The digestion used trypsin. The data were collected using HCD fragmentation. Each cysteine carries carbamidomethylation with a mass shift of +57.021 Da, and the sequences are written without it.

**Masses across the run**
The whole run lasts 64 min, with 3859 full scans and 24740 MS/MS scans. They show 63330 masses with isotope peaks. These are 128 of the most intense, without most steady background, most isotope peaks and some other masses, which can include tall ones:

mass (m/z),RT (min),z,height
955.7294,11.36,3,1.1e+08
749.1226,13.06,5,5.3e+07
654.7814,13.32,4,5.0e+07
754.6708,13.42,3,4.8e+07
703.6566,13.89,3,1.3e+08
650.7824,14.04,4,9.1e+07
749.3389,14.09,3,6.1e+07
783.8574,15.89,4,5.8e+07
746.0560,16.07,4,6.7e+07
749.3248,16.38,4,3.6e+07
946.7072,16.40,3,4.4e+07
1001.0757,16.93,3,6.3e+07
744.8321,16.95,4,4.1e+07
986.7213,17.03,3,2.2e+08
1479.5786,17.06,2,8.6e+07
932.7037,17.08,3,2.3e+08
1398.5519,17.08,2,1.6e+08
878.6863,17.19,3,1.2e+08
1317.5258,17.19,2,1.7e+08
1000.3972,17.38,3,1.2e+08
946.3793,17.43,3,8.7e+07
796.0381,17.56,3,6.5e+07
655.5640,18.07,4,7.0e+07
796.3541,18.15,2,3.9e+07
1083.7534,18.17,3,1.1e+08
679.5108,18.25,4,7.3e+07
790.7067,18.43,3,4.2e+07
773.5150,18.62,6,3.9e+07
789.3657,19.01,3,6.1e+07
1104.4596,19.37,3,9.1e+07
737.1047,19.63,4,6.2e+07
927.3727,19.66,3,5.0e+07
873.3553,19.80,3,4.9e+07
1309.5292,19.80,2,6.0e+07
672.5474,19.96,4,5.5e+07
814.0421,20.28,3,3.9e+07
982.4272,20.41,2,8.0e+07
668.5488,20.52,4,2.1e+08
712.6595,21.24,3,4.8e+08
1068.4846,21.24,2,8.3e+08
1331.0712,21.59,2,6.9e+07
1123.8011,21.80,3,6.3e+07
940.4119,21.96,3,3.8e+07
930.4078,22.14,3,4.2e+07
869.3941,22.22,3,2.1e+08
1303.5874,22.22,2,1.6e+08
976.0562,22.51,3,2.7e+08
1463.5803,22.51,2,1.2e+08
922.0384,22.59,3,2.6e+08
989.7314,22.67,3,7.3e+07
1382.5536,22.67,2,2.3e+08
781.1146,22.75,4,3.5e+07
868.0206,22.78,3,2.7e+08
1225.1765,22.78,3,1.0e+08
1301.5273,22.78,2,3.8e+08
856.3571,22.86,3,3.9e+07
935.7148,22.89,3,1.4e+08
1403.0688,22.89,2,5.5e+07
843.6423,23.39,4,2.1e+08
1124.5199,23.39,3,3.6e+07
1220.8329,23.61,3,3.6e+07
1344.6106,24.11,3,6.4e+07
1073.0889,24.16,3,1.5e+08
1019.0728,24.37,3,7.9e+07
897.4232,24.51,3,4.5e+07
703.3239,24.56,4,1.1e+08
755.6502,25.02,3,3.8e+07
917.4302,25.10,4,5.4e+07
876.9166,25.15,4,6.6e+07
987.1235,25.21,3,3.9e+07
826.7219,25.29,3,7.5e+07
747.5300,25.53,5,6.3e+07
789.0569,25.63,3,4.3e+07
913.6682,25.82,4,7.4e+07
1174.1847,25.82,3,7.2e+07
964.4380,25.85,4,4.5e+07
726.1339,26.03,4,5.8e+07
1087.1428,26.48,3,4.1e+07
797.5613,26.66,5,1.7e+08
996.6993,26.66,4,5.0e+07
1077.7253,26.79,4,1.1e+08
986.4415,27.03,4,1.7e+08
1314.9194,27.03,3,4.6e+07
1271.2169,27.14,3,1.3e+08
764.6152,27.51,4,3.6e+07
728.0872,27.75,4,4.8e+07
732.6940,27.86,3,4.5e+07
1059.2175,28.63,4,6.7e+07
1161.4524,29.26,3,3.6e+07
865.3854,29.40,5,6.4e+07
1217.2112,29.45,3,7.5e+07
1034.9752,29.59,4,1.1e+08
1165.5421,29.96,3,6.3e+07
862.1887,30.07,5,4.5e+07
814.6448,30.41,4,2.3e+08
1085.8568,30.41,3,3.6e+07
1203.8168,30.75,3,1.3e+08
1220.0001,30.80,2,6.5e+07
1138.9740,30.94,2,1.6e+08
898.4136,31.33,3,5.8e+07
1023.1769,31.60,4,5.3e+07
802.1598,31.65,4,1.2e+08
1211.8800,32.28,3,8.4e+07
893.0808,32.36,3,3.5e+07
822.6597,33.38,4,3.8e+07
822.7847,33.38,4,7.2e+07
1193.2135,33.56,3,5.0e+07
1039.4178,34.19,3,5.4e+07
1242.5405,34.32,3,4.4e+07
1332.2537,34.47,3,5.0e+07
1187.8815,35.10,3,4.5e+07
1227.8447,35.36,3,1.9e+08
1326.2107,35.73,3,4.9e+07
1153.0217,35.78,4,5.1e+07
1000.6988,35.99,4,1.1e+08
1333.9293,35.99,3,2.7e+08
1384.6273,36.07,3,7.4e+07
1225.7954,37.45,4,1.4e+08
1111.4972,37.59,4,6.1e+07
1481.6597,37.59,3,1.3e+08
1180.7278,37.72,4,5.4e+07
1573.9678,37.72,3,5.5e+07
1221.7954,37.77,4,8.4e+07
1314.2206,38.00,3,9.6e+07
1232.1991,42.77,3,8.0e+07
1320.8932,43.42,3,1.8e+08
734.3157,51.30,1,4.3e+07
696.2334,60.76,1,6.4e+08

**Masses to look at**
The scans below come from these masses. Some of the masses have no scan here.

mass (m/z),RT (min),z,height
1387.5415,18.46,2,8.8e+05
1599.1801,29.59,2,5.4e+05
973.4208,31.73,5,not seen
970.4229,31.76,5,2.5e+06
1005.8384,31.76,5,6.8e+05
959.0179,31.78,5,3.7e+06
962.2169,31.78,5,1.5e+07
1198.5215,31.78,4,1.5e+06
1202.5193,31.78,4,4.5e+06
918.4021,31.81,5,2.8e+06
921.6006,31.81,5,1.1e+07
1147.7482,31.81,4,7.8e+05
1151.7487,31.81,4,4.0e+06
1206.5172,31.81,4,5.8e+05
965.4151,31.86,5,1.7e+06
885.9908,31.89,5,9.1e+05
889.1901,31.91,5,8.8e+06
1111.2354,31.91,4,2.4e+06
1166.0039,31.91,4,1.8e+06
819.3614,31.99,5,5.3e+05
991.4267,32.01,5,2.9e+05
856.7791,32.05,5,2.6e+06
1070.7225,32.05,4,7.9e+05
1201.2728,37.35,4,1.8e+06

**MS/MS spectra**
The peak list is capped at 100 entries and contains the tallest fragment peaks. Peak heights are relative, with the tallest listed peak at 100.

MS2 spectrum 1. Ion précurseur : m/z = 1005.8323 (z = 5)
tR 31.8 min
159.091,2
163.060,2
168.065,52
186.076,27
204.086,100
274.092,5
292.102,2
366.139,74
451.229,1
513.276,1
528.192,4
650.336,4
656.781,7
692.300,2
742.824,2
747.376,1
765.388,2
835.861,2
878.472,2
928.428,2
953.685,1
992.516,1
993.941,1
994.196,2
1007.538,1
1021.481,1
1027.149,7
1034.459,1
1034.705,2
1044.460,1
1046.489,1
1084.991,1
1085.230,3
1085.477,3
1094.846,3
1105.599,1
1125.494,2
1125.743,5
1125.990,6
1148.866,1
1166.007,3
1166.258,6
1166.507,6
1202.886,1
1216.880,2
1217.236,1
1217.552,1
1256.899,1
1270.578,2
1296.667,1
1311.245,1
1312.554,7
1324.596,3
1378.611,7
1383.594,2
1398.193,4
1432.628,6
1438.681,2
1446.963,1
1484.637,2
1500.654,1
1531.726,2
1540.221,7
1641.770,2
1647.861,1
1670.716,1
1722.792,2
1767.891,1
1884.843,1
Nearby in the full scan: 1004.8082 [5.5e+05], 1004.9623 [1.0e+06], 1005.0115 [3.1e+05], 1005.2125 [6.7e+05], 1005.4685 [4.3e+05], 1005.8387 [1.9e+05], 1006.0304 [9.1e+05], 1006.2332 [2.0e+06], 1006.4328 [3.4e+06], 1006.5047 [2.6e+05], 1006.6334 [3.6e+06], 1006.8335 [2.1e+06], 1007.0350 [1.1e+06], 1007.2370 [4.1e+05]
Match: AEIHGGSLINLTWTAPGDDYDHGTAHK carrying about 2148 Da of N-glycan of unsettled composition, taking the precursor as the M+1 isotope peak, 90%
Fragment ions: [(513.276, "y(5)"), (650.336, "y(6)"), (928.428, "y(8)"), (1312.554, "y(12)"), (656.781, "y(12)^2+"), (1383.594, "y(13)"), (692.300, "y(13)^2+"), (1484.637, "y(14)"), (742.824, "y(14)^2+"), (1670.716, "y(15)"), (835.861, "y(15)^2+"), (1884.843, "y(17)"), (451.229, "b(4)"), (765.388, "b(8)"), (878.472, "b(9)"), (992.516, "b(10)"), (1105.599, "b(11)"), (747.376, "b(8)-H2O"), (168.065, "ox HexNAc-2H2O"), (186.076, "ox HexNAc-H2O"), (204.086, "ox HexNAc"), (274.092, "ox NeuAc-H2O"), (292.102, "ox NeuAc"), (366.139, "ox HexHexNAc"), (528.192, "ox Hex2HexNAc"), (1027.149, "Y1^3+"), (1094.846, "Y2^3+"), (1148.866, "Y3^3+"), (1202.886, "Y4^3+"), (1256.899, "Y5^3+"), (1438.681, "Y0^2+"), (1540.221, "Y1^2+"), (1641.770, "Y2^2+"), (1722.792, "Y3^2+"), (159.091, "W immonium")]

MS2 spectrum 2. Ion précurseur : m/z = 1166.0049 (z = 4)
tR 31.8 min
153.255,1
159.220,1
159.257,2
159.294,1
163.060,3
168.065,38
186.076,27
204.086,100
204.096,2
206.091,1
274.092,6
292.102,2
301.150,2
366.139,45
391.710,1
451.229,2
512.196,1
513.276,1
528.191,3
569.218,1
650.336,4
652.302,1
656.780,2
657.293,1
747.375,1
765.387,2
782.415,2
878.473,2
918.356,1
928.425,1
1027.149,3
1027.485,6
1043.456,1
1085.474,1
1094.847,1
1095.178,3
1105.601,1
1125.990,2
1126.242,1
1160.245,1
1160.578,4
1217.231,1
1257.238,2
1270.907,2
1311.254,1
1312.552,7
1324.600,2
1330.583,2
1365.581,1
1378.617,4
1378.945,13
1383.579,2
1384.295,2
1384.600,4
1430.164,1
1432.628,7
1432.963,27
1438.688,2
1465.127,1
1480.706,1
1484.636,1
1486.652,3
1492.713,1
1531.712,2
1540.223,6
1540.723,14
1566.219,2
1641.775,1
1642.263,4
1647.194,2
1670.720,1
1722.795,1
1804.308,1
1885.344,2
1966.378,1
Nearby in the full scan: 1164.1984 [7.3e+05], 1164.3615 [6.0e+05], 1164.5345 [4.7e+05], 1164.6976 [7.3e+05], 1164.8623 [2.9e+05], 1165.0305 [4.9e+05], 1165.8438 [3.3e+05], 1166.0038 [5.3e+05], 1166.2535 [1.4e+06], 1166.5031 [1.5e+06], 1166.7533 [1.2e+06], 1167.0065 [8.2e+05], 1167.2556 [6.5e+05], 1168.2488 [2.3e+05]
Match: AEIHGGSLINLTWTAPGDDYDHGTAHK with an N-glycan of about 1785 Da, composition not settled, 90%
Fragment ions: [(513.276, "y(5)"), (650.336, "y(6)"), (928.425, "y(8)"), (1043.456, "y(9)"), (1312.552, "y(12)"), (656.780, "y(12)^2+"), (1383.579, "y(13)"), (1484.636, "y(14)"), (1670.720, "y(15)"), (451.229, "b(4)"), (652.302, "b(7)"), (765.387, "b(8)"), (878.473, "b(9)"), (1105.601, "b(11)"), (1365.581, "y(13)-H2O"), (747.375, "b(8)-H2O"), (168.065, "ox HexNAc-2H2O"), (186.076, "ox HexNAc-H2O"), (204.086, "ox HexNAc"), (366.139, "ox HexHexNAc"), (528.191, "ox Hex2HexNAc"), (1027.149, "Y1^3+"), (1094.847, "Y2^3+"), (1438.688, "Y0^2+"), (1540.223, "Y1^2+"), (1722.795, "Y3^2+"), (1027.485, "Y1^3+ isotope"), (1095.178, "Y2^3+ isotope"), (1540.723, "Y1^2+ isotope")]

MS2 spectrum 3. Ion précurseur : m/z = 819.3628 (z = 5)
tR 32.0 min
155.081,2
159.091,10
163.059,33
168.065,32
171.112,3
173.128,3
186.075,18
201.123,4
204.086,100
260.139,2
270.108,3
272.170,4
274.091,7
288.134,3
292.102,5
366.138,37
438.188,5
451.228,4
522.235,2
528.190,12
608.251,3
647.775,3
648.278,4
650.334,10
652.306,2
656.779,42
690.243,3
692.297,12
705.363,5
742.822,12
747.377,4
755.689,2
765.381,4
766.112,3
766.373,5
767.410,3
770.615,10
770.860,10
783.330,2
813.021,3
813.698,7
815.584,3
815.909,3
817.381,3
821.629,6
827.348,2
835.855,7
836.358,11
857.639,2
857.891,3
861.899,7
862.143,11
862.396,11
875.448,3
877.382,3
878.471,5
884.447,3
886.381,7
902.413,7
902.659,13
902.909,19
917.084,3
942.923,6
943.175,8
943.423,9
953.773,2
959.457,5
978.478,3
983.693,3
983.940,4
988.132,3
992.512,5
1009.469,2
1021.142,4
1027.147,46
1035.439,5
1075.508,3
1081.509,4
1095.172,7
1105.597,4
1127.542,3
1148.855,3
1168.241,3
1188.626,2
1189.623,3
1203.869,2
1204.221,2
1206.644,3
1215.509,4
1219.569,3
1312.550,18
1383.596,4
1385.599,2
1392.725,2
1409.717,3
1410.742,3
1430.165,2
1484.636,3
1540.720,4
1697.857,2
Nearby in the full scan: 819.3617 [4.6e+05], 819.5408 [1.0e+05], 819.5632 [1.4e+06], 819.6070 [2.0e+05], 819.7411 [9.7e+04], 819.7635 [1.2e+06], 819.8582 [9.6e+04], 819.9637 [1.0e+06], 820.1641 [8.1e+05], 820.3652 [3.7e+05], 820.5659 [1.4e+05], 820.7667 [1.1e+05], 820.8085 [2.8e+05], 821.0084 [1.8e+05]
Match: AEIHGGSLINLTWTAPGDDYDHGTAHK, glycosylated (about 1216 Da of glycan, composition uncertain), 90%
Fragment ions: [(650.334, "y(6)"), (522.235, "y(9)^2+"), (1215.509, "y(11)"), (608.251, "y(11)^2+"), (1312.550, "y(12)"), (656.779, "y(12)^2+"), (438.188, "y(12)^3+"), (1383.596, "y(13)"), (692.297, "y(13)^2+"), (1484.636, "y(14)"), (742.822, "y(14)^2+"), (835.855, "y(15)^2+"), (886.381, "y(16)^2+"), (942.923, "y(17)^2+"), (451.228, "b(4)"), (652.306, "b(7)"), (765.381, "b(8)"), (878.471, "b(9)"), (992.512, "b(10)"), (1105.597, "b(11)"), (1206.644, "b(12)"), (1392.725, "b(13)"), (647.775, "y(12)-H2O^2+"), (827.348, "y(15)-NH3^2+"), (877.382, "y(16)-H2O^2+"), (1188.626, "b(12)-H2O"), (1189.623, "b(12)-NH3"), (168.065, "ox HexNAc-2H2O"), (186.075, "ox HexNAc-H2O"), (204.086, "ox HexNAc"), (366.138, "ox HexHexNAc"), (528.190, "ox Hex2HexNAc"), (770.615, "Y1^4+"), (861.899, "Y3^4+"), (902.413, "Y4^4+"), (959.457, "Y0^3+"), (1027.147, "Y1^3+"), (1148.855, "Y3^3+"), (155.081, "int. PG"), (173.128, "int. SL-CO"), (201.123, "int. SL"), (260.139, "int. TW-CO"), (270.108, "int. PGD"), (288.134, "int. TW"), (159.091, "W immonium"), (648.278, "y(12)-H2O^2+ isotope"), (770.860, "Y1^4+ isotope"), (836.358, "y(15)^2+ isotope"), (862.143, "Y3^4+ isotope"), (862.396, "Y3^4+ 2nd isotope"), (902.659, "Y4^4+ isotope"), (902.909, "Y4^4+ 2nd isotope"), (943.423, "y(17)^2+ isotope")]

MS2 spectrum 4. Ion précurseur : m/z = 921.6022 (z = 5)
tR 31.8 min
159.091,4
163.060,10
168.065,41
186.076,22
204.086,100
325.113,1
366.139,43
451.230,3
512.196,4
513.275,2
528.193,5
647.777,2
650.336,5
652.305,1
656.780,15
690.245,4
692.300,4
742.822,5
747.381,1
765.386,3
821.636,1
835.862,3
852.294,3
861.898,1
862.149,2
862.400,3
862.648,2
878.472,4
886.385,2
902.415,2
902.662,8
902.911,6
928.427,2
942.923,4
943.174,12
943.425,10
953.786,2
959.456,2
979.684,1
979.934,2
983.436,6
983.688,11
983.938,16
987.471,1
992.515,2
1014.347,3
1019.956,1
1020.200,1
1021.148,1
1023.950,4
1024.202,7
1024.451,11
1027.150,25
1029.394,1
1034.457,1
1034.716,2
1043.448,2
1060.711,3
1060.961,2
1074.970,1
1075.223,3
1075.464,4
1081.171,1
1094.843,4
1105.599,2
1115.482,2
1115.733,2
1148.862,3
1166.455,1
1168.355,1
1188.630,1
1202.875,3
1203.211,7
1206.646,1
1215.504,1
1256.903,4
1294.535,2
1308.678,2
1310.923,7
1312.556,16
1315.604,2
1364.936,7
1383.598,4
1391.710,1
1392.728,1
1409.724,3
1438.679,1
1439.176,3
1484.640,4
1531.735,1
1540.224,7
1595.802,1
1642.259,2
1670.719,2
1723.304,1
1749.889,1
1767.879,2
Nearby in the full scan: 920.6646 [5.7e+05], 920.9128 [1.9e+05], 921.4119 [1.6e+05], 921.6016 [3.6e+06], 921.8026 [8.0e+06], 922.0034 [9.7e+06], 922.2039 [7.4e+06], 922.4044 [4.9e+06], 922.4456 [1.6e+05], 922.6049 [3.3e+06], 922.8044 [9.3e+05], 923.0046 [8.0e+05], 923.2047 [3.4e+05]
Match: AEIHGGSLIN[+1727.6130]LTWTAPGDDYDHGTAHK, 90%
Fragment ions: [(513.275, "y(5)"), (650.336, "y(6)"), (928.427, "y(8)"), (1043.448, "y(9)"), (1215.504, "y(11)"), (1312.556, "y(12)"), (656.780, "y(12)^2+"), (1383.598, "y(13)"), (692.300, "y(13)^2+"), (1484.640, "y(14)"), (742.822, "y(14)^2+"), (1670.719, "y(15)"), (835.862, "y(15)^2+"), (886.385, "y(16)^2+"), (942.923, "y(17)^2+"), (451.230, "b(4)"), (652.305, "b(7)"), (765.386, "b(8)"), (878.472, "b(9)"), (992.515, "b(10)"), (1105.599, "b(11)"), (1206.646, "b(12)"), (1392.728, "b(13)"), (1294.535, "y(12)-H2O"), (647.777, "y(12)-H2O^2+"), (1188.630, "b(12)-H2O"), (168.065, "ox HexNAc-2H2O"), (186.076, "ox HexNAc-H2O"), (204.086, "ox HexNAc"), (366.139, "ox HexHexNAc"), (512.196, "ox HexHexNAcFuc"), (528.193, "ox Hex2HexNAc"), (861.898, "Y3^4+"), (902.415, "Y4^4+"), (959.456, "Y0^3+"), (1027.150, "Y1^3+"), (1094.843, "Y2^3+"), (1148.862, "Y3^3+"), (1202.875, "Y4^3+"), (1256.903, "Y5^3+"), (1438.679, "Y0^2+"), (1540.224, "Y1^2+"), (159.091, "W immonium"), (862.149, "Y3^4+ isotope"), (862.400, "Y3^4+ 2nd isotope"), (862.648, "Y3^4+ 3rd isotope"), (902.662, "Y4^4+ isotope"), (902.911, "Y4^4+ 2nd isotope"), (1203.211, "Y4^3+ isotope"), (1439.176, "Y0^2+ isotope")]

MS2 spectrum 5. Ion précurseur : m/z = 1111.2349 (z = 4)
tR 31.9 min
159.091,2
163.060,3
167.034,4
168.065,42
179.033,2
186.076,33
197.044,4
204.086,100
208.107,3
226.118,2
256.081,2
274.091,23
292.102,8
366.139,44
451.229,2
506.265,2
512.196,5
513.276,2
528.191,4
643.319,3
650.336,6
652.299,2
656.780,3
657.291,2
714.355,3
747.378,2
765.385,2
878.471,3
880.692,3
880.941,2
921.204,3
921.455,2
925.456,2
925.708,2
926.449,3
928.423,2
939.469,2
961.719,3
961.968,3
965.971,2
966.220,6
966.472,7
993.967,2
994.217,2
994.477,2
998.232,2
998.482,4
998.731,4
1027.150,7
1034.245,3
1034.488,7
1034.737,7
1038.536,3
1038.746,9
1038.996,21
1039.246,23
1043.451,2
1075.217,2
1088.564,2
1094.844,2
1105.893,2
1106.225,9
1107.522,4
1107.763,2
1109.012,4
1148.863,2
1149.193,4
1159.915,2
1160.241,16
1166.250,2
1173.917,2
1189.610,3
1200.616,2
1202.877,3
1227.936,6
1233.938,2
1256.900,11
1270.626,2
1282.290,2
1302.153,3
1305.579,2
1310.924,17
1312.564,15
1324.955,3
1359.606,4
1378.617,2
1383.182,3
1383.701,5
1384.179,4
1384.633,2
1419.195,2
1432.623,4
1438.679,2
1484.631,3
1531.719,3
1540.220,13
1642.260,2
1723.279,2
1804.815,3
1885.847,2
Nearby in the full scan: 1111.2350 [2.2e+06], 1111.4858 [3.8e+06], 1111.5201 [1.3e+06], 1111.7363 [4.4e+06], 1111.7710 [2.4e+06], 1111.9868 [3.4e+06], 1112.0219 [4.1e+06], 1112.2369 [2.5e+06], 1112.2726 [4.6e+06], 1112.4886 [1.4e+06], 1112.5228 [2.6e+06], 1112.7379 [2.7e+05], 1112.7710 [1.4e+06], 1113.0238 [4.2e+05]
Match: AEIHGGSLINLTWTAPGDDYDHGTAHK carrying about 1566 Da of N-glycan of unsettled composition, 90%
Fragment ions: [(513.276, "y(5)"), (650.336, "y(6)"), (928.423, "y(8)"), (1043.451, "y(9)"), (1312.564, "y(12)"), (656.780, "y(12)^2+"), (1484.631, "y(14)"), (451.229, "b(4)"), (226.118, "b(4)^2+"), (652.299, "b(7)"), (765.385, "b(8)"), (878.471, "b(9)"), (1088.564, "b(11)-NH3"), (1189.610, "b(12)-NH3"), (965.971, "b(19)-H2O^2+"), (168.065, "ox HexNAc-2H2O"), (186.076, "ox HexNAc-H2O"), (204.086, "ox HexNAc"), (366.139, "ox HexHexNAc"), (512.196, "ox HexHexNAcFuc"), (528.191, "ox Hex2HexNAc"), (1027.150, "Y1^3+"), (1094.844, "Y2^3+"), (1148.863, "Y3^3+"), (1202.877, "Y4^3+"), (1256.900, "Y5^3+"), (1438.679, "Y0^2+"), (1540.220, "Y1^2+"), (159.091, "W immonium"), (1149.193, "Y3^3+ isotope")]

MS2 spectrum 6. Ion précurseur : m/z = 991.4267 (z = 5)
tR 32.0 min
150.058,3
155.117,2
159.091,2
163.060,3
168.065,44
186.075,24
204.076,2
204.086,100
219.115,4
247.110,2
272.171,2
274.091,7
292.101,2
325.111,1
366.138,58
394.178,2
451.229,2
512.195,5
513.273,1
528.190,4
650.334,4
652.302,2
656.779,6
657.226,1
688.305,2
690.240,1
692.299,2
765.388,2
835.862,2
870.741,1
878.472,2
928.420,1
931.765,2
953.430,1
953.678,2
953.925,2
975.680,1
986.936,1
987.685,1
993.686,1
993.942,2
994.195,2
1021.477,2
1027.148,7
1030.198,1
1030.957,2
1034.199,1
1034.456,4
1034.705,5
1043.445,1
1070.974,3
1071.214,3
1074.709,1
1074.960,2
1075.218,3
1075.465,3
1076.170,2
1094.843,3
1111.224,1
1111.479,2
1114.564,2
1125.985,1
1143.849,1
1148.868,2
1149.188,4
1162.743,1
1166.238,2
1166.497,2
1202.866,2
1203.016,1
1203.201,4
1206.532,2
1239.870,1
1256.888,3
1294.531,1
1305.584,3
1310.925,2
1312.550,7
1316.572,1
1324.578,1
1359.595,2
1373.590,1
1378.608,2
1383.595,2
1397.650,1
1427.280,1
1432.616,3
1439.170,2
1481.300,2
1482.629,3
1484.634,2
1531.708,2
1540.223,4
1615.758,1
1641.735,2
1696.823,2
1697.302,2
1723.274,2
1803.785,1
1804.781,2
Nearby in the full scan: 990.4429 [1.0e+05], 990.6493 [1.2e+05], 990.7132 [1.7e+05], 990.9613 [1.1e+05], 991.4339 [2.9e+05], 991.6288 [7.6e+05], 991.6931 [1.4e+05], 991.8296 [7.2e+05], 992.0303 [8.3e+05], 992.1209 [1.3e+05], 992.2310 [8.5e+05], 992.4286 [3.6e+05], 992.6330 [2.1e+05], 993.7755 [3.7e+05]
Match: AEIHGGSLINLTWTAPGDDYDHGTAHK plus an N-glycan near 2077 Da; its composition is open, 90%
Fragment ions: [(513.273, "y(5)"), (650.334, "y(6)"), (928.420, "y(8)"), (1043.445, "y(9)"), (1312.550, "y(12)"), (656.779, "y(12)^2+"), (1383.595, "y(13)"), (692.299, "y(13)^2+"), (1484.634, "y(14)"), (835.862, "y(15)^2+"), (451.229, "b(4)"), (652.302, "b(7)"), (765.388, "b(8)"), (878.472, "b(9)"), (1294.531, "y(12)-H2O"), (168.065, "ox HexNAc-2H2O"), (186.075, "ox HexNAc-H2O"), (204.086, "ox HexNAc"), (366.138, "ox HexHexNAc"), (512.195, "ox HexHexNAcFuc"), (528.190, "ox Hex2HexNAc"), (1027.148, "Y1^3+"), (1094.843, "Y2^3+"), (1148.868, "Y3^3+"), (1202.866, "Y4^3+"), (1256.888, "Y5^3+"), (1540.223, "Y1^2+"), (159.091, "W immonium"), (1203.201, "Y4^3+ isotope")]

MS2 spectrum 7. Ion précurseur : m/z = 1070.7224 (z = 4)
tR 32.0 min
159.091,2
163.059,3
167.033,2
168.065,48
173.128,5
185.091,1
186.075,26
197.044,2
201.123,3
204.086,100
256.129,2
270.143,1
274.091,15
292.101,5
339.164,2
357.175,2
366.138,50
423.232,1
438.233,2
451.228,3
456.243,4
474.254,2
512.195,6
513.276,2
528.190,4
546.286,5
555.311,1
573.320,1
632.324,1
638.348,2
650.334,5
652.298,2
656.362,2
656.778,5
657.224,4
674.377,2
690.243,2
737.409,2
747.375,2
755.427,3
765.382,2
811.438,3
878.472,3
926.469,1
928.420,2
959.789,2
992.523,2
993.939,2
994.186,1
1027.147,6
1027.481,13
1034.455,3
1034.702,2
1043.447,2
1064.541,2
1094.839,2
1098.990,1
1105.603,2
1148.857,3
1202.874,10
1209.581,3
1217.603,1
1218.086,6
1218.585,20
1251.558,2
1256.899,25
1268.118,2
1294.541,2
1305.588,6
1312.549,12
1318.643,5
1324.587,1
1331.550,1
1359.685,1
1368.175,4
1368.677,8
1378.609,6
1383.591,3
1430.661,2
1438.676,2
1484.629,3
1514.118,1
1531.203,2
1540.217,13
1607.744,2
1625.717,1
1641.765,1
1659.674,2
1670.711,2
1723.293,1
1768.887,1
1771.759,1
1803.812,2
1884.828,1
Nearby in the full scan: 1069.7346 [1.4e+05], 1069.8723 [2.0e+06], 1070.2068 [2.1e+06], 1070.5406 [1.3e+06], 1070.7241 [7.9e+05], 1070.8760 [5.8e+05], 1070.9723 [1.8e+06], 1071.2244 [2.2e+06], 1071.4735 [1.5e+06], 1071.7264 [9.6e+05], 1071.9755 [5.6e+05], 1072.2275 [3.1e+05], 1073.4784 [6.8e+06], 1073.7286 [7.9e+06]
Match: AEIHGGSLINLTWTAPGDDYDHGTAHK, glycosylated (about 1404 Da of glycan, composition uncertain), 90%
Fragment ions: [(513.276, "y(5)"), (650.334, "y(6)"), (928.420, "y(8)"), (1043.447, "y(9)"), (1312.549, "y(12)"), (656.778, "y(12)^2+"), (1383.591, "y(13)"), (1484.629, "y(14)"), (1670.711, "y(15)"), (1771.759, "y(16)"), (1884.828, "y(17)"), (451.228, "b(4)"), (652.298, "b(7)"), (765.382, "b(8)"), (878.472, "b(9)"), (992.523, "b(10)"), (1105.603, "b(11)"), (632.324, "y(6)-H2O"), (1294.541, "y(12)-H2O"), (747.375, "b(8)-H2O"), (423.232, "a(4)"), (168.065, "ox HexNAc-2H2O"), (186.075, "ox HexNAc-H2O"), (204.086, "ox HexNAc"), (366.138, "ox HexHexNAc"), (512.195, "ox HexHexNAcFuc"), (528.190, "ox Hex2HexNAc"), (1027.147, "Y1^3+"), (1094.839, "Y2^3+"), (1148.857, "Y3^3+"), (1202.874, "Y4^3+"), (1256.899, "Y5^3+"), (1438.676, "Y0^2+"), (1540.217, "Y1^2+"), (1641.765, "Y2^2+"), (1803.812, "Y4^2+"), (173.128, "int. SL-CO"), (201.123, "int. SL"), (270.143, "int. TAP"), (159.091, "W immonium"), (1027.481, "Y1^3+ isotope")]

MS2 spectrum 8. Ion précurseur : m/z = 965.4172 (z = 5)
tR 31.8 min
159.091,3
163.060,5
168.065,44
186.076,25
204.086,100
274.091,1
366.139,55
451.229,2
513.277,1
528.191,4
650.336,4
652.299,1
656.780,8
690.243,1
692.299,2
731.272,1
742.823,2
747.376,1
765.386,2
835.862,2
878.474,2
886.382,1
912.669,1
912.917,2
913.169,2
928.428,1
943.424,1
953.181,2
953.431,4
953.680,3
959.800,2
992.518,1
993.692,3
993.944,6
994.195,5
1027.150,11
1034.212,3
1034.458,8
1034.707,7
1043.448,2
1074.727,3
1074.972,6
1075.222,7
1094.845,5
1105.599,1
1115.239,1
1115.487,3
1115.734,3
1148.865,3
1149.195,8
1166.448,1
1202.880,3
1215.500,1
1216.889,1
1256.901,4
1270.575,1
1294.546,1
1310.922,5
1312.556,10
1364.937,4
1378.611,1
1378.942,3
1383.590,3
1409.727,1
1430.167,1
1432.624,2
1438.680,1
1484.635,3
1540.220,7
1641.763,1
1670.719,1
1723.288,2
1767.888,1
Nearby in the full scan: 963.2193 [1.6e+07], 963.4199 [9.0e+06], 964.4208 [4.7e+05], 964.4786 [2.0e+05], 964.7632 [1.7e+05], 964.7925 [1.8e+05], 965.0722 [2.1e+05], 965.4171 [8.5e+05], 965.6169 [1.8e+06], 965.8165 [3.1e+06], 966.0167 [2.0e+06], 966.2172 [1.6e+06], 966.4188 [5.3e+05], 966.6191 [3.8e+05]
Match: AEIHGGSLIN[+1946.6873]LTWTAPGDDYDHGTAHK, 90%
Fragment ions: [(513.277, "y(5)"), (650.336, "y(6)"), (928.428, "y(8)"), (1043.448, "y(9)"), (1215.500, "y(11)"), (1312.556, "y(12)"), (656.780, "y(12)^2+"), (1383.590, "y(13)"), (692.299, "y(13)^2+"), (1484.635, "y(14)"), (742.823, "y(14)^2+"), (1670.719, "y(15)"), (835.862, "y(15)^2+"), (886.382, "y(16)^2+"), (451.229, "b(4)"), (652.299, "b(7)"), (765.386, "b(8)"), (878.474, "b(9)"), (992.518, "b(10)"), (1105.599, "b(11)"), (1294.546, "y(12)-H2O"), (168.065, "ox HexNAc-2H2O"), (186.076, "ox HexNAc-H2O"), (204.086, "ox HexNAc"), (366.139, "ox HexHexNAc"), (528.191, "ox Hex2HexNAc"), (1027.150, "Y1^3+"), (1094.845, "Y2^3+"), (1148.865, "Y3^3+"), (1202.880, "Y4^3+"), (1256.901, "Y5^3+"), (1438.680, "Y0^2+"), (1540.220, "Y1^2+"), (1641.763, "Y2^2+"), (159.091, "W immonium"), (1149.195, "Y3^3+ isotope")]

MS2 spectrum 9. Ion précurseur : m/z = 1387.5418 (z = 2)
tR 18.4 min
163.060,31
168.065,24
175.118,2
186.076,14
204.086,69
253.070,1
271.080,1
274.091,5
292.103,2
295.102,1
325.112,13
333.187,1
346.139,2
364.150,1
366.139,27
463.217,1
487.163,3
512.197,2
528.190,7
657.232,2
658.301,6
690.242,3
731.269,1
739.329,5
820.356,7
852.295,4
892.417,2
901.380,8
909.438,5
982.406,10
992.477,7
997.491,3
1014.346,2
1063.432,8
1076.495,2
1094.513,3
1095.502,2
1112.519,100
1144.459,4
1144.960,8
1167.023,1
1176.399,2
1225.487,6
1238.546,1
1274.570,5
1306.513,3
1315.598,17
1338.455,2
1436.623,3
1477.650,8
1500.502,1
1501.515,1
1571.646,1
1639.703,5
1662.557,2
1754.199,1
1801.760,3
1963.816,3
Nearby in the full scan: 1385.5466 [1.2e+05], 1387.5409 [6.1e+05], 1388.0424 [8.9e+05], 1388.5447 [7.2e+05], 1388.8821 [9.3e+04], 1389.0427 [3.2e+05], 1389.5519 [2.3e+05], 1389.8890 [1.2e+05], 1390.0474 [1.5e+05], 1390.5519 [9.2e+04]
Match: DTFVNASR carrying about 1865 Da of N-glycan of unsettled composition, 90%
Fragment ions: [(175.118, "y(1)"), (333.187, "y(3)"), (364.150, "b(3)"), (463.217, "b(4)"), (346.139, "b(3)-H2O"), (168.065, "ox HexNAc-2H2O"), (186.076, "ox HexNAc-H2O"), (204.086, "ox HexNAc"), (366.139, "ox HexHexNAc"), (528.190, "ox Hex2HexNAc"), (658.301, "Y2^2+"), (739.329, "Y3^2+"), (820.356, "Y4^2+"), (901.380, "Y5^2+"), (909.438, "Y0"), (1112.519, "Y1"), (1315.598, "Y2"), (1477.650, "Y3"), (1639.703, "Y4"), (1801.760, "Y5")]

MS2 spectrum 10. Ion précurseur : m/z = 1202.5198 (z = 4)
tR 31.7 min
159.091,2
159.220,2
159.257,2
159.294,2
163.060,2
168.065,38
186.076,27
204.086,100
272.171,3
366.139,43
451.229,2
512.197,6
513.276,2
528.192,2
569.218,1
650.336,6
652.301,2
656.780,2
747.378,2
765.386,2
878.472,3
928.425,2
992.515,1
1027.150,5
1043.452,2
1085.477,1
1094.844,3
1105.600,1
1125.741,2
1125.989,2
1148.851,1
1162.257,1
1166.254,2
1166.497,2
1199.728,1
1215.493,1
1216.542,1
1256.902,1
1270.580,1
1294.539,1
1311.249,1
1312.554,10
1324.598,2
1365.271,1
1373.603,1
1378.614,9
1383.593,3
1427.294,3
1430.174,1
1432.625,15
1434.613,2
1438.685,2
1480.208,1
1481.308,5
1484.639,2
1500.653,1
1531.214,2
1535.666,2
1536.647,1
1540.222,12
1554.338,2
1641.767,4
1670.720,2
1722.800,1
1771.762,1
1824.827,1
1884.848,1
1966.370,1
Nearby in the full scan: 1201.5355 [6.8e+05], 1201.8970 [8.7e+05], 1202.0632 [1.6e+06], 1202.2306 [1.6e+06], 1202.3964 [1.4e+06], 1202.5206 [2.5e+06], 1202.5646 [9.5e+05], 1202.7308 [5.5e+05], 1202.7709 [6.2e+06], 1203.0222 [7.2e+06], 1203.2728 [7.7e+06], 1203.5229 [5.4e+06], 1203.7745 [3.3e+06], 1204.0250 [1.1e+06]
Match: AEIHGGSLIN[+1930.6923]LTWTAPGDDYDHGTAHK, 90%
Fragment ions: [(513.276, "y(5)"), (650.336, "y(6)"), (928.425, "y(8)"), (1043.452, "y(9)"), (1215.493, "y(11)"), (1312.554, "y(12)"), (656.780, "y(12)^2+"), (1383.593, "y(13)"), (1484.639, "y(14)"), (1670.720, "y(15)"), (1771.762, "y(16)"), (1884.848, "y(17)"), (451.229, "b(4)"), (652.301, "b(7)"), (765.386, "b(8)"), (878.472, "b(9)"), (992.515, "b(10)"), (1105.600, "b(11)"), (1294.539, "y(12)-H2O"), (168.065, "ox HexNAc-2H2O"), (186.076, "ox HexNAc-H2O"), (204.086, "ox HexNAc"), (366.139, "ox HexHexNAc"), (512.197, "ox HexHexNAcFuc"), (528.192, "ox Hex2HexNAc"), (1027.150, "Y1^3+"), (1094.844, "Y2^3+"), (1148.851, "Y3^3+"), (1256.902, "Y5^3+"), (1438.685, "Y0^2+"), (1540.222, "Y1^2+"), (1641.767, "Y2^2+"), (1722.800, "Y3^2+"), (159.091, "W immonium")]

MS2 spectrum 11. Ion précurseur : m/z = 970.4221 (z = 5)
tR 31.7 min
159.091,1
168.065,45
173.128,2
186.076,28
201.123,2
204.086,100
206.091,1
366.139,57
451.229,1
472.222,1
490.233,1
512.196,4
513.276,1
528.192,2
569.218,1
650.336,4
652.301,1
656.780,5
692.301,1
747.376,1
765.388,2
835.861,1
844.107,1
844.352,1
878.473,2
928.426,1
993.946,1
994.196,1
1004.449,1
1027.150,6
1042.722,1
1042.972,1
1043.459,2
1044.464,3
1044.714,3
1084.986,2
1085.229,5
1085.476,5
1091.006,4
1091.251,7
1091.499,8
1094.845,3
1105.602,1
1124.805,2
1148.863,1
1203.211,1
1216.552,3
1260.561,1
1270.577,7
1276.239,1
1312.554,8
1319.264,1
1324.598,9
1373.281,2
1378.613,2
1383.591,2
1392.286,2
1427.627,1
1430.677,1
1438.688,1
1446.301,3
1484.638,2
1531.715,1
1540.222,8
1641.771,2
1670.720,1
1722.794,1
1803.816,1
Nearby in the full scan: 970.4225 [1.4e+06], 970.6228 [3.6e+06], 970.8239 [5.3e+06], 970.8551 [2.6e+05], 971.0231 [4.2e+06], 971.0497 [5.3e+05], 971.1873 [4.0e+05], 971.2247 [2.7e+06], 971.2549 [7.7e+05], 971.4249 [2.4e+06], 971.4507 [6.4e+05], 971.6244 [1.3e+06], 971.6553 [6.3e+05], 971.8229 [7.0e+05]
Match: AEIHGGSLIN[+1971.7189]LTWTAPGDDYDHGTAHK, 90%
Fragment ions: [(513.276, "y(5)"), (650.336, "y(6)"), (928.426, "y(8)"), (1043.459, "y(9)"), (1312.554, "y(12)"), (656.780, "y(12)^2+"), (1383.591, "y(13)"), (692.301, "y(13)^2+"), (1484.638, "y(14)"), (1670.720, "y(15)"), (835.861, "y(15)^2+"), (451.229, "b(4)"), (652.301, "b(7)"), (765.388, "b(8)"), (878.473, "b(9)"), (1105.602, "b(11)"), (168.065, "ox HexNAc-2H2O"), (186.076, "ox HexNAc-H2O"), (204.086, "ox HexNAc"), (366.139, "ox HexHexNAc"), (512.196, "ox HexHexNAcFuc"), (528.192, "ox Hex2HexNAc"), (1027.150, "Y1^3+"), (1094.845, "Y2^3+"), (1148.863, "Y3^3+"), (1438.688, "Y0^2+"), (1540.222, "Y1^2+"), (1641.771, "Y2^2+"), (1722.794, "Y3^2+"), (1803.816, "Y4^2+"), (173.128, "int. SL-CO"), (201.123, "int. SL"), (159.091, "W immonium"), (1044.464, "y(9) isotope")]

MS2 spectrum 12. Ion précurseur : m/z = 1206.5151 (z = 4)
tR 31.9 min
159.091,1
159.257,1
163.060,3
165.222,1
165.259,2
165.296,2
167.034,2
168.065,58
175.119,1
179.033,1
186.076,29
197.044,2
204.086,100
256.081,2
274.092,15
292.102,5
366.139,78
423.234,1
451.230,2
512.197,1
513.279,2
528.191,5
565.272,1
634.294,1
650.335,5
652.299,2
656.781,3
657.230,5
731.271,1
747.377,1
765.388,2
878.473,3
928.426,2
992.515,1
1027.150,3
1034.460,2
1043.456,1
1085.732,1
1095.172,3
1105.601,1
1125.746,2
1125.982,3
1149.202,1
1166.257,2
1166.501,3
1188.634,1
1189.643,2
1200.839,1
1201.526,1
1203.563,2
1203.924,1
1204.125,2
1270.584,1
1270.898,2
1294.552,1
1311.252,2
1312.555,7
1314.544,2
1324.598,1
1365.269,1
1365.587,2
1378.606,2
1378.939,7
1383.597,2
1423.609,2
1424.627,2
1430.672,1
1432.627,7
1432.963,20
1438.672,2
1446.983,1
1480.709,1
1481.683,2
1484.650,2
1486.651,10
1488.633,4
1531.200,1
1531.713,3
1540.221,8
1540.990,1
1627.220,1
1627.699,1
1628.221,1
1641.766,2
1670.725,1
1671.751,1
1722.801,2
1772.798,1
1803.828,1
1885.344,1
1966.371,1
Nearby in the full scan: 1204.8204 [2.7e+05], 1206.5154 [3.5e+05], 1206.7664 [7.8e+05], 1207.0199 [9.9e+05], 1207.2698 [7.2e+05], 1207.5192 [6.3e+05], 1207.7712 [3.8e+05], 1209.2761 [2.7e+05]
Match: AEIHGGSLINLTWTAPGDDYDHGTAHK, glycosylated (about 1947 Da of glycan, composition uncertain), 90%
Fragment ions: [(513.279, "y(5)"), (650.335, "y(6)"), (928.426, "y(8)"), (1043.456, "y(9)"), (1312.555, "y(12)"), (656.781, "y(12)^2+"), (1383.597, "y(13)"), (1484.650, "y(14)"), (1670.725, "y(15)"), (451.230, "b(4)"), (565.272, "b(6)"), (652.299, "b(7)"), (765.388, "b(8)"), (878.473, "b(9)"), (992.515, "b(10)"), (1105.601, "b(11)"), (1294.552, "y(12)-H2O"), (1365.587, "y(13)-H2O"), (634.294, "b(7)-H2O"), (1188.634, "b(12)-H2O"), (423.234, "a(4)"), (168.065, "ox HexNAc-2H2O"), (186.076, "ox HexNAc-H2O"), (204.086, "ox HexNAc"), (366.139, "ox HexHexNAc"), (528.191, "ox Hex2HexNAc"), (1027.150, "Y1^3+"), (1438.672, "Y0^2+"), (1540.221, "Y1^2+"), (1641.766, "Y2^2+"), (1722.801, "Y3^2+"), (1803.828, "Y4^2+"), (159.091, "W immonium"), (1189.643, "b(12)-H2O isotope")]

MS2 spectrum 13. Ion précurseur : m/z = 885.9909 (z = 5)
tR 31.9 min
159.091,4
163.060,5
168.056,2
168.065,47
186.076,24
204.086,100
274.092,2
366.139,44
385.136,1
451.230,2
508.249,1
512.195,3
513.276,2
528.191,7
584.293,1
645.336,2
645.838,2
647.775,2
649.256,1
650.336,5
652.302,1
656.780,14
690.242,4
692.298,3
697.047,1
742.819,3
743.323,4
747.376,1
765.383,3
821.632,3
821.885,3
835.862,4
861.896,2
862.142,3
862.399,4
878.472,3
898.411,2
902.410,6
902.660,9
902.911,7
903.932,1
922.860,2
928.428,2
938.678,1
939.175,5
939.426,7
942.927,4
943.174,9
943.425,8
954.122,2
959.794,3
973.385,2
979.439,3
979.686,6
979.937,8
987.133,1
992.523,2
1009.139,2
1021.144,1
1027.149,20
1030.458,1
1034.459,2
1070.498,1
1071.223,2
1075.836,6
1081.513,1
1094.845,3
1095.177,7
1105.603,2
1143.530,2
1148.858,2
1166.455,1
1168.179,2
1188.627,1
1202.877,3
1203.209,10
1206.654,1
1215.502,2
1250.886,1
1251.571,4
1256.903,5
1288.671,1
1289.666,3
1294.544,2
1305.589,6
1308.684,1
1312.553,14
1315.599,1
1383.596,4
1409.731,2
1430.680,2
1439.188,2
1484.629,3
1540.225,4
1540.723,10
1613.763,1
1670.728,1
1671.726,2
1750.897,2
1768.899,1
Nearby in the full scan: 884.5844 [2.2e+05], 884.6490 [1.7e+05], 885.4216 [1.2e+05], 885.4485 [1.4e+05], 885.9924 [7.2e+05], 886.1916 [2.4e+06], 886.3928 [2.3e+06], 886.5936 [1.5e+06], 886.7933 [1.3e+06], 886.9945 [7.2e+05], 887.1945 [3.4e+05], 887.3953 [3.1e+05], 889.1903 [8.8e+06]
Match: AEIHGGSLINLTWTAPGDDYDHGTAHK, glycosylated (about 1550 Da of glycan, composition uncertain), 90%
Fragment ions: [(513.276, "y(5)"), (650.336, "y(6)"), (928.428, "y(8)"), (1215.502, "y(11)"), (1312.553, "y(12)"), (656.780, "y(12)^2+"), (1383.596, "y(13)"), (692.298, "y(13)^2+"), (1484.629, "y(14)"), (742.819, "y(14)^2+"), (1670.728, "y(15)"), (835.862, "y(15)^2+"), (942.927, "y(17)^2+"), (451.230, "b(4)"), (508.249, "b(5)"), (652.302, "b(7)"), (765.383, "b(8)"), (878.472, "b(9)"), (992.523, "b(10)"), (1105.603, "b(11)"), (1206.654, "b(12)"), (747.376, "b(14)^2+"), (1294.544, "y(12)-H2O"), (647.775, "y(12)-H2O^2+"), (1188.627, "b(12)-H2O"), (168.065, "ox HexNAc-2H2O"), (186.076, "ox HexNAc-H2O"), (204.086, "ox HexNAc"), (366.139, "ox HexHexNAc"), (512.195, "ox HexHexNAcFuc"), (528.191, "ox Hex2HexNAc"), (861.896, "Y3^4+"), (902.410, "Y4^4+"), (1027.149, "Y1^3+"), (1075.836, "Y1+Fuc^3+"), (1094.845, "Y2^3+"), (1143.530, "Y2+Fuc^3+"), (1148.858, "Y3^3+"), (1202.877, "Y4^3+"), (1256.903, "Y5^3+"), (1540.225, "Y1^2+"), (385.136, "int. PGDD"), (159.091, "W immonium"), (743.323, "y(14)^2+ isotope"), (862.142, "Y3^4+ isotope"), (862.399, "Y3^4+ 2nd isotope"), (902.660, "Y4^4+ isotope"), (902.911, "Y4^4+ 2nd isotope"), (943.425, "y(17)^2+ isotope"), (1095.177, "Y2^3+ isotope"), (1203.209, "Y4^3+ isotope"), (1540.723, "Y1^2+ isotope"), (1671.726, "y(15) isotope")]

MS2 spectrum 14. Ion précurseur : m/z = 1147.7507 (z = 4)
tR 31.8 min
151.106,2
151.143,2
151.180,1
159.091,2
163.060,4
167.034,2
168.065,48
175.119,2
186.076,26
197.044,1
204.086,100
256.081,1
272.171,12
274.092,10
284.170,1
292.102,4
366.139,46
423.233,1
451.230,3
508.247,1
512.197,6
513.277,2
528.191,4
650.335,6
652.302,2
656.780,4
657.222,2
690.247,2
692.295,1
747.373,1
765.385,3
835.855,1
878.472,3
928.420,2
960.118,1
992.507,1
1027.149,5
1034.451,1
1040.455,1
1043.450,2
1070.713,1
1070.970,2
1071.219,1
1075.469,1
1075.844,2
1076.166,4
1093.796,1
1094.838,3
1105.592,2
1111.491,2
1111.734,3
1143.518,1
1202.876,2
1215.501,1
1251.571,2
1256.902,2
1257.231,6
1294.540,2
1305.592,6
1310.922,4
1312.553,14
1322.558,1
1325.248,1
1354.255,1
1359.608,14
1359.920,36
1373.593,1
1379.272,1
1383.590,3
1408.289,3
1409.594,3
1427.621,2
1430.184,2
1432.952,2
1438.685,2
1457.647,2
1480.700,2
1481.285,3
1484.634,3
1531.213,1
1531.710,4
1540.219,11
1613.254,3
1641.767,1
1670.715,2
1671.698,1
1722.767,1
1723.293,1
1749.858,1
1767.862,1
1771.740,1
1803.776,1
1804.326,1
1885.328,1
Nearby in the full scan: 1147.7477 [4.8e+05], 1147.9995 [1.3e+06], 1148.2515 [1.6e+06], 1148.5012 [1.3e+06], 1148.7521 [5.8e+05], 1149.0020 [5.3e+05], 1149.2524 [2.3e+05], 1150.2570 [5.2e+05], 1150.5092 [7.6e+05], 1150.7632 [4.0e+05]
Match: AEIHGGSLINLTWTAPGDDYDHGTAHK, glycosylated (about 1712 Da of glycan, composition uncertain), 90%
Fragment ions: [(284.170, "y(2)"), (513.277, "y(5)"), (650.335, "y(6)"), (928.420, "y(8)"), (1043.450, "y(9)"), (1215.501, "y(11)"), (1312.553, "y(12)"), (656.780, "y(12)^2+"), (1383.590, "y(13)"), (692.295, "y(13)^2+"), (1484.634, "y(14)"), (1670.715, "y(15)"), (835.855, "y(15)^2+"), (1771.740, "y(16)"), (451.230, "b(4)"), (508.247, "b(5)"), (652.302, "b(7)"), (765.385, "b(8)"), (878.472, "b(9)"), (992.507, "b(10)"), (1105.592, "b(11)"), (1294.540, "y(12)-H2O"), (747.373, "b(8)-H2O"), (423.233, "a(4)"), (168.065, "ox HexNAc-2H2O"), (186.076, "ox HexNAc-H2O"), (204.086, "ox HexNAc"), (366.139, "ox HexHexNAc"), (512.197, "ox HexHexNAcFuc"), (528.191, "ox Hex2HexNAc"), (1027.149, "Y1^3+"), (1075.844, "Y1+Fuc^3+"), (1094.838, "Y2^3+"), (1143.518, "Y2+Fuc^3+"), (1202.876, "Y4^3+"), (1256.902, "Y5^3+"), (1438.685, "Y0^2+"), (1540.219, "Y1^2+"), (1613.254, "Y1+Fuc^2+"), (1641.767, "Y2^2+"), (1722.767, "Y3^2+"), (159.091, "W immonium"), (1257.231, "Y5^3+ isotope")]

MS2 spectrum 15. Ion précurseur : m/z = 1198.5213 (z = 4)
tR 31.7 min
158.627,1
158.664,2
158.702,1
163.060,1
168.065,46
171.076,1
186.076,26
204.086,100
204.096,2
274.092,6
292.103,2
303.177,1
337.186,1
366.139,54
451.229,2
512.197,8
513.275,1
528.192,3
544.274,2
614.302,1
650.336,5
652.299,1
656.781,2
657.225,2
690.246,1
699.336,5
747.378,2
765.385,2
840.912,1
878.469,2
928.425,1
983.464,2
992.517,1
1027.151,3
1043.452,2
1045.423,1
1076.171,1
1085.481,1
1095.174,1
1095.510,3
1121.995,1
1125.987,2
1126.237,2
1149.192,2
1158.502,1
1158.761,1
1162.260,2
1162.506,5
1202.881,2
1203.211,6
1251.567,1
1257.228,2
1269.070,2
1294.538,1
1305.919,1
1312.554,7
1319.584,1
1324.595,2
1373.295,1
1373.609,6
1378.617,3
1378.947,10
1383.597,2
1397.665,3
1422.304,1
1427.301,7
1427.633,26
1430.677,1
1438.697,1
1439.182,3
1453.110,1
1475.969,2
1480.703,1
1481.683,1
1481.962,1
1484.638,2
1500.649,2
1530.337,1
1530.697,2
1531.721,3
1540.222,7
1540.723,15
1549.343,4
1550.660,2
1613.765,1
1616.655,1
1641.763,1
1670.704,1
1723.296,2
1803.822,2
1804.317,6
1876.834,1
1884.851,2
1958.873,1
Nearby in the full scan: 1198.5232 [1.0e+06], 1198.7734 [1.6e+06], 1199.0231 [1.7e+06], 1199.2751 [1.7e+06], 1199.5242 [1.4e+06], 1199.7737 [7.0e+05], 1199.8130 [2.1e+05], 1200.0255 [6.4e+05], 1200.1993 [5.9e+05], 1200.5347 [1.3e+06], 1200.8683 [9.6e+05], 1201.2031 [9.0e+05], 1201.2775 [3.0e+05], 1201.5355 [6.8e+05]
Match: AEIHGGSLINLTWTAPGDDYDHGTAHK with an N-glycan of about 1915 Da, composition not settled, 90%
Fragment ions: [(513.275, "y(5)"), (650.336, "y(6)"), (928.425, "y(8)"), (1043.452, "y(9)"), (1312.554, "y(12)"), (656.781, "y(12)^2+"), (1383.597, "y(13)"), (1484.638, "y(14)"), (1670.704, "y(15)"), (1884.851, "y(17)"), (451.229, "b(4)"), (652.299, "b(7)"), (765.385, "b(8)"), (878.469, "b(9)"), (992.517, "b(10)"), (747.378, "b(14)^2+"), (1294.538, "y(12)-H2O"), (168.065, "ox HexNAc-2H2O"), (186.076, "ox HexNAc-H2O"), (204.086, "ox HexNAc"), (366.139, "ox HexHexNAc"), (512.197, "ox HexHexNAcFuc"), (528.192, "ox Hex2HexNAc"), (1027.151, "Y1^3+"), (1202.881, "Y4^3+"), (1438.697, "Y0^2+"), (1540.222, "Y1^2+"), (1641.763, "Y2^2+"), (1803.822, "Y4^2+"), (1203.211, "Y4^3+ isotope"), (1540.723, "Y1^2+ isotope"), (1804.317, "Y4^2+ isotope")]

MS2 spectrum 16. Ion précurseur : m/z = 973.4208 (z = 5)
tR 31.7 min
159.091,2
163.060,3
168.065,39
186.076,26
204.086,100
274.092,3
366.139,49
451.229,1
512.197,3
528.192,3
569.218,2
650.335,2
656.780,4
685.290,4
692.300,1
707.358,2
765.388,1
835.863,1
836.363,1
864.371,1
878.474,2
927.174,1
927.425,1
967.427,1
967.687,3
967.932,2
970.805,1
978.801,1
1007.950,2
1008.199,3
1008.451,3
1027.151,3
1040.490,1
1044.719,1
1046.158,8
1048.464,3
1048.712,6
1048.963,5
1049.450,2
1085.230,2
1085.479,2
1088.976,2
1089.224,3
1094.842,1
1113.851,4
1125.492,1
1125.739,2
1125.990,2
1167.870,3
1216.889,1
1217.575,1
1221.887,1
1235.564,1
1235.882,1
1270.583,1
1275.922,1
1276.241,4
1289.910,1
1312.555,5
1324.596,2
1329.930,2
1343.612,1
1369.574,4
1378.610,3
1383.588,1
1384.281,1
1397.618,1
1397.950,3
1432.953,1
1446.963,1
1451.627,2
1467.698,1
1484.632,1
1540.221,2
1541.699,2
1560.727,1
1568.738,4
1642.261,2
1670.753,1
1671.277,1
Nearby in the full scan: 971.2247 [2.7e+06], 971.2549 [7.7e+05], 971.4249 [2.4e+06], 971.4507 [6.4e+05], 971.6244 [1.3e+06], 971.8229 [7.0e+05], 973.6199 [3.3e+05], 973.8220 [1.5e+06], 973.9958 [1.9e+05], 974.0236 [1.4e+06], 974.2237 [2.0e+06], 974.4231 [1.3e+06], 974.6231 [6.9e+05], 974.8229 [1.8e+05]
Match: AEIHGGSLINLTWTAPGDDYDHGTAHK with an N-glycan of about 1986 Da, composition not settled, taking the precursor as the M+1 isotope peak, 90%
Fragment ions: [(650.335, "y(6)"), (1312.555, "y(12)"), (656.780, "y(12)^2+"), (1383.588, "y(13)"), (692.300, "y(13)^2+"), (1484.632, "y(14)"), (835.863, "y(15)^2+"), (451.229, "b(4)"), (765.388, "b(8)"), (878.474, "b(9)"), (168.065, "ox HexNAc-2H2O"), (186.076, "ox HexNAc-H2O"), (204.086, "ox HexNAc"), (274.092, "ox NeuAc-H2O"), (366.139, "ox HexHexNAc"), (512.197, "ox HexHexNAcFuc"), (528.192, "ox Hex2HexNAc"), (1027.151, "Y1^3+"), (1094.842, "Y2^3+"), (1540.221, "Y1^2+"), (159.091, "W immonium"), (836.363, "y(15)^2+ isotope")]

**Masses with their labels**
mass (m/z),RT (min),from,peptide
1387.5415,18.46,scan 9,"DTFVNASR, glycosylated (about 1865 Da of glycan, composition uncertain)"
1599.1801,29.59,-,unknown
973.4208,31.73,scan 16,"AEIHGGSLINLTWTAPGDDYDHGTAHK, glycosylated (about 1986 Da of glycan, composition uncertain), taking the precursor as the M+1 isotope peak"
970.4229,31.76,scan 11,AEIHGGSLIN[+1971.7189]LTWTAPGDDYDHGTAHK
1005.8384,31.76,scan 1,"AEIHGGSLINLTWTAPGDDYDHGTAHK, glycosylated (about 2148 Da of glycan, composition uncertain), taking the precursor as the M+1 isotope peak"
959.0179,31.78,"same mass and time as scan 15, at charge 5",AEIHGGSLINLTWTAPGDDYDHGTAHK carrying about 1915 Da of N-glycan of unsettled composition
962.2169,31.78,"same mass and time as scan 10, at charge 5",AEIHGGSLIN[+1930.6923]LTWTAPGDDYDHGTAHK
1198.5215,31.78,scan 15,AEIHGGSLINLTWTAPGDDYDHGTAHK carrying about 1915 Da of N-glycan of unsettled composition
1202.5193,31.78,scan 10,AEIHGGSLIN[+1930.6923]LTWTAPGDDYDHGTAHK
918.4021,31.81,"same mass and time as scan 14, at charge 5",AEIHGGSLINLTWTAPGDDYDHGTAHK plus an N-glycan near 1712 Da; its composition is open
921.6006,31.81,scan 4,AEIHGGSLIN[+1727.6130]LTWTAPGDDYDHGTAHK
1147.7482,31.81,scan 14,AEIHGGSLINLTWTAPGDDYDHGTAHK carrying about 1712 Da of N-glycan of unsettled composition
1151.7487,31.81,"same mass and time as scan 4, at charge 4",AEIHGGSLIN[+1727.6130]LTWTAPGDDYDHGTAHK
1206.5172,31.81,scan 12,AEIHGGSLINLTWTAPGDDYDHGTAHK plus an N-glycan near 1947 Da; its composition is open
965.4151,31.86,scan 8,AEIHGGSLIN[+1946.6873]LTWTAPGDDYDHGTAHK
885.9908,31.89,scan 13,"AEIHGGSLINLTWTAPGDDYDHGTAHK, glycosylated (about 1550 Da of glycan, composition uncertain)"
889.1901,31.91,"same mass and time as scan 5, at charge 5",AEIHGGSLINLTWTAPGDDYDHGTAHK carrying about 1566 Da of N-glycan of unsettled composition
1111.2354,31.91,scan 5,AEIHGGSLINLTWTAPGDDYDHGTAHK carrying about 1566 Da of N-glycan of unsettled composition
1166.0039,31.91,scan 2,AEIHGGSLINLTWTAPGDDYDHGTAHK plus an N-glycan near 1785 Da; its composition is open
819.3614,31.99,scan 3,AEIHGGSLINLTWTAPGDDYDHGTAHK plus an N-glycan near 1216 Da; its composition is open
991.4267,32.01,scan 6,AEIHGGSLINLTWTAPGDDYDHGTAHK plus an N-glycan near 2077 Da; its composition is open
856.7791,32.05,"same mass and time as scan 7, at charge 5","AEIHGGSLINLTWTAPGDDYDHGTAHK with an N-glycan of about 1404 Da, composition not settled"
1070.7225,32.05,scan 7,AEIHGGSLINLTWTAPGDDYDHGTAHK carrying about 1404 Da of N-glycan of unsettled composition
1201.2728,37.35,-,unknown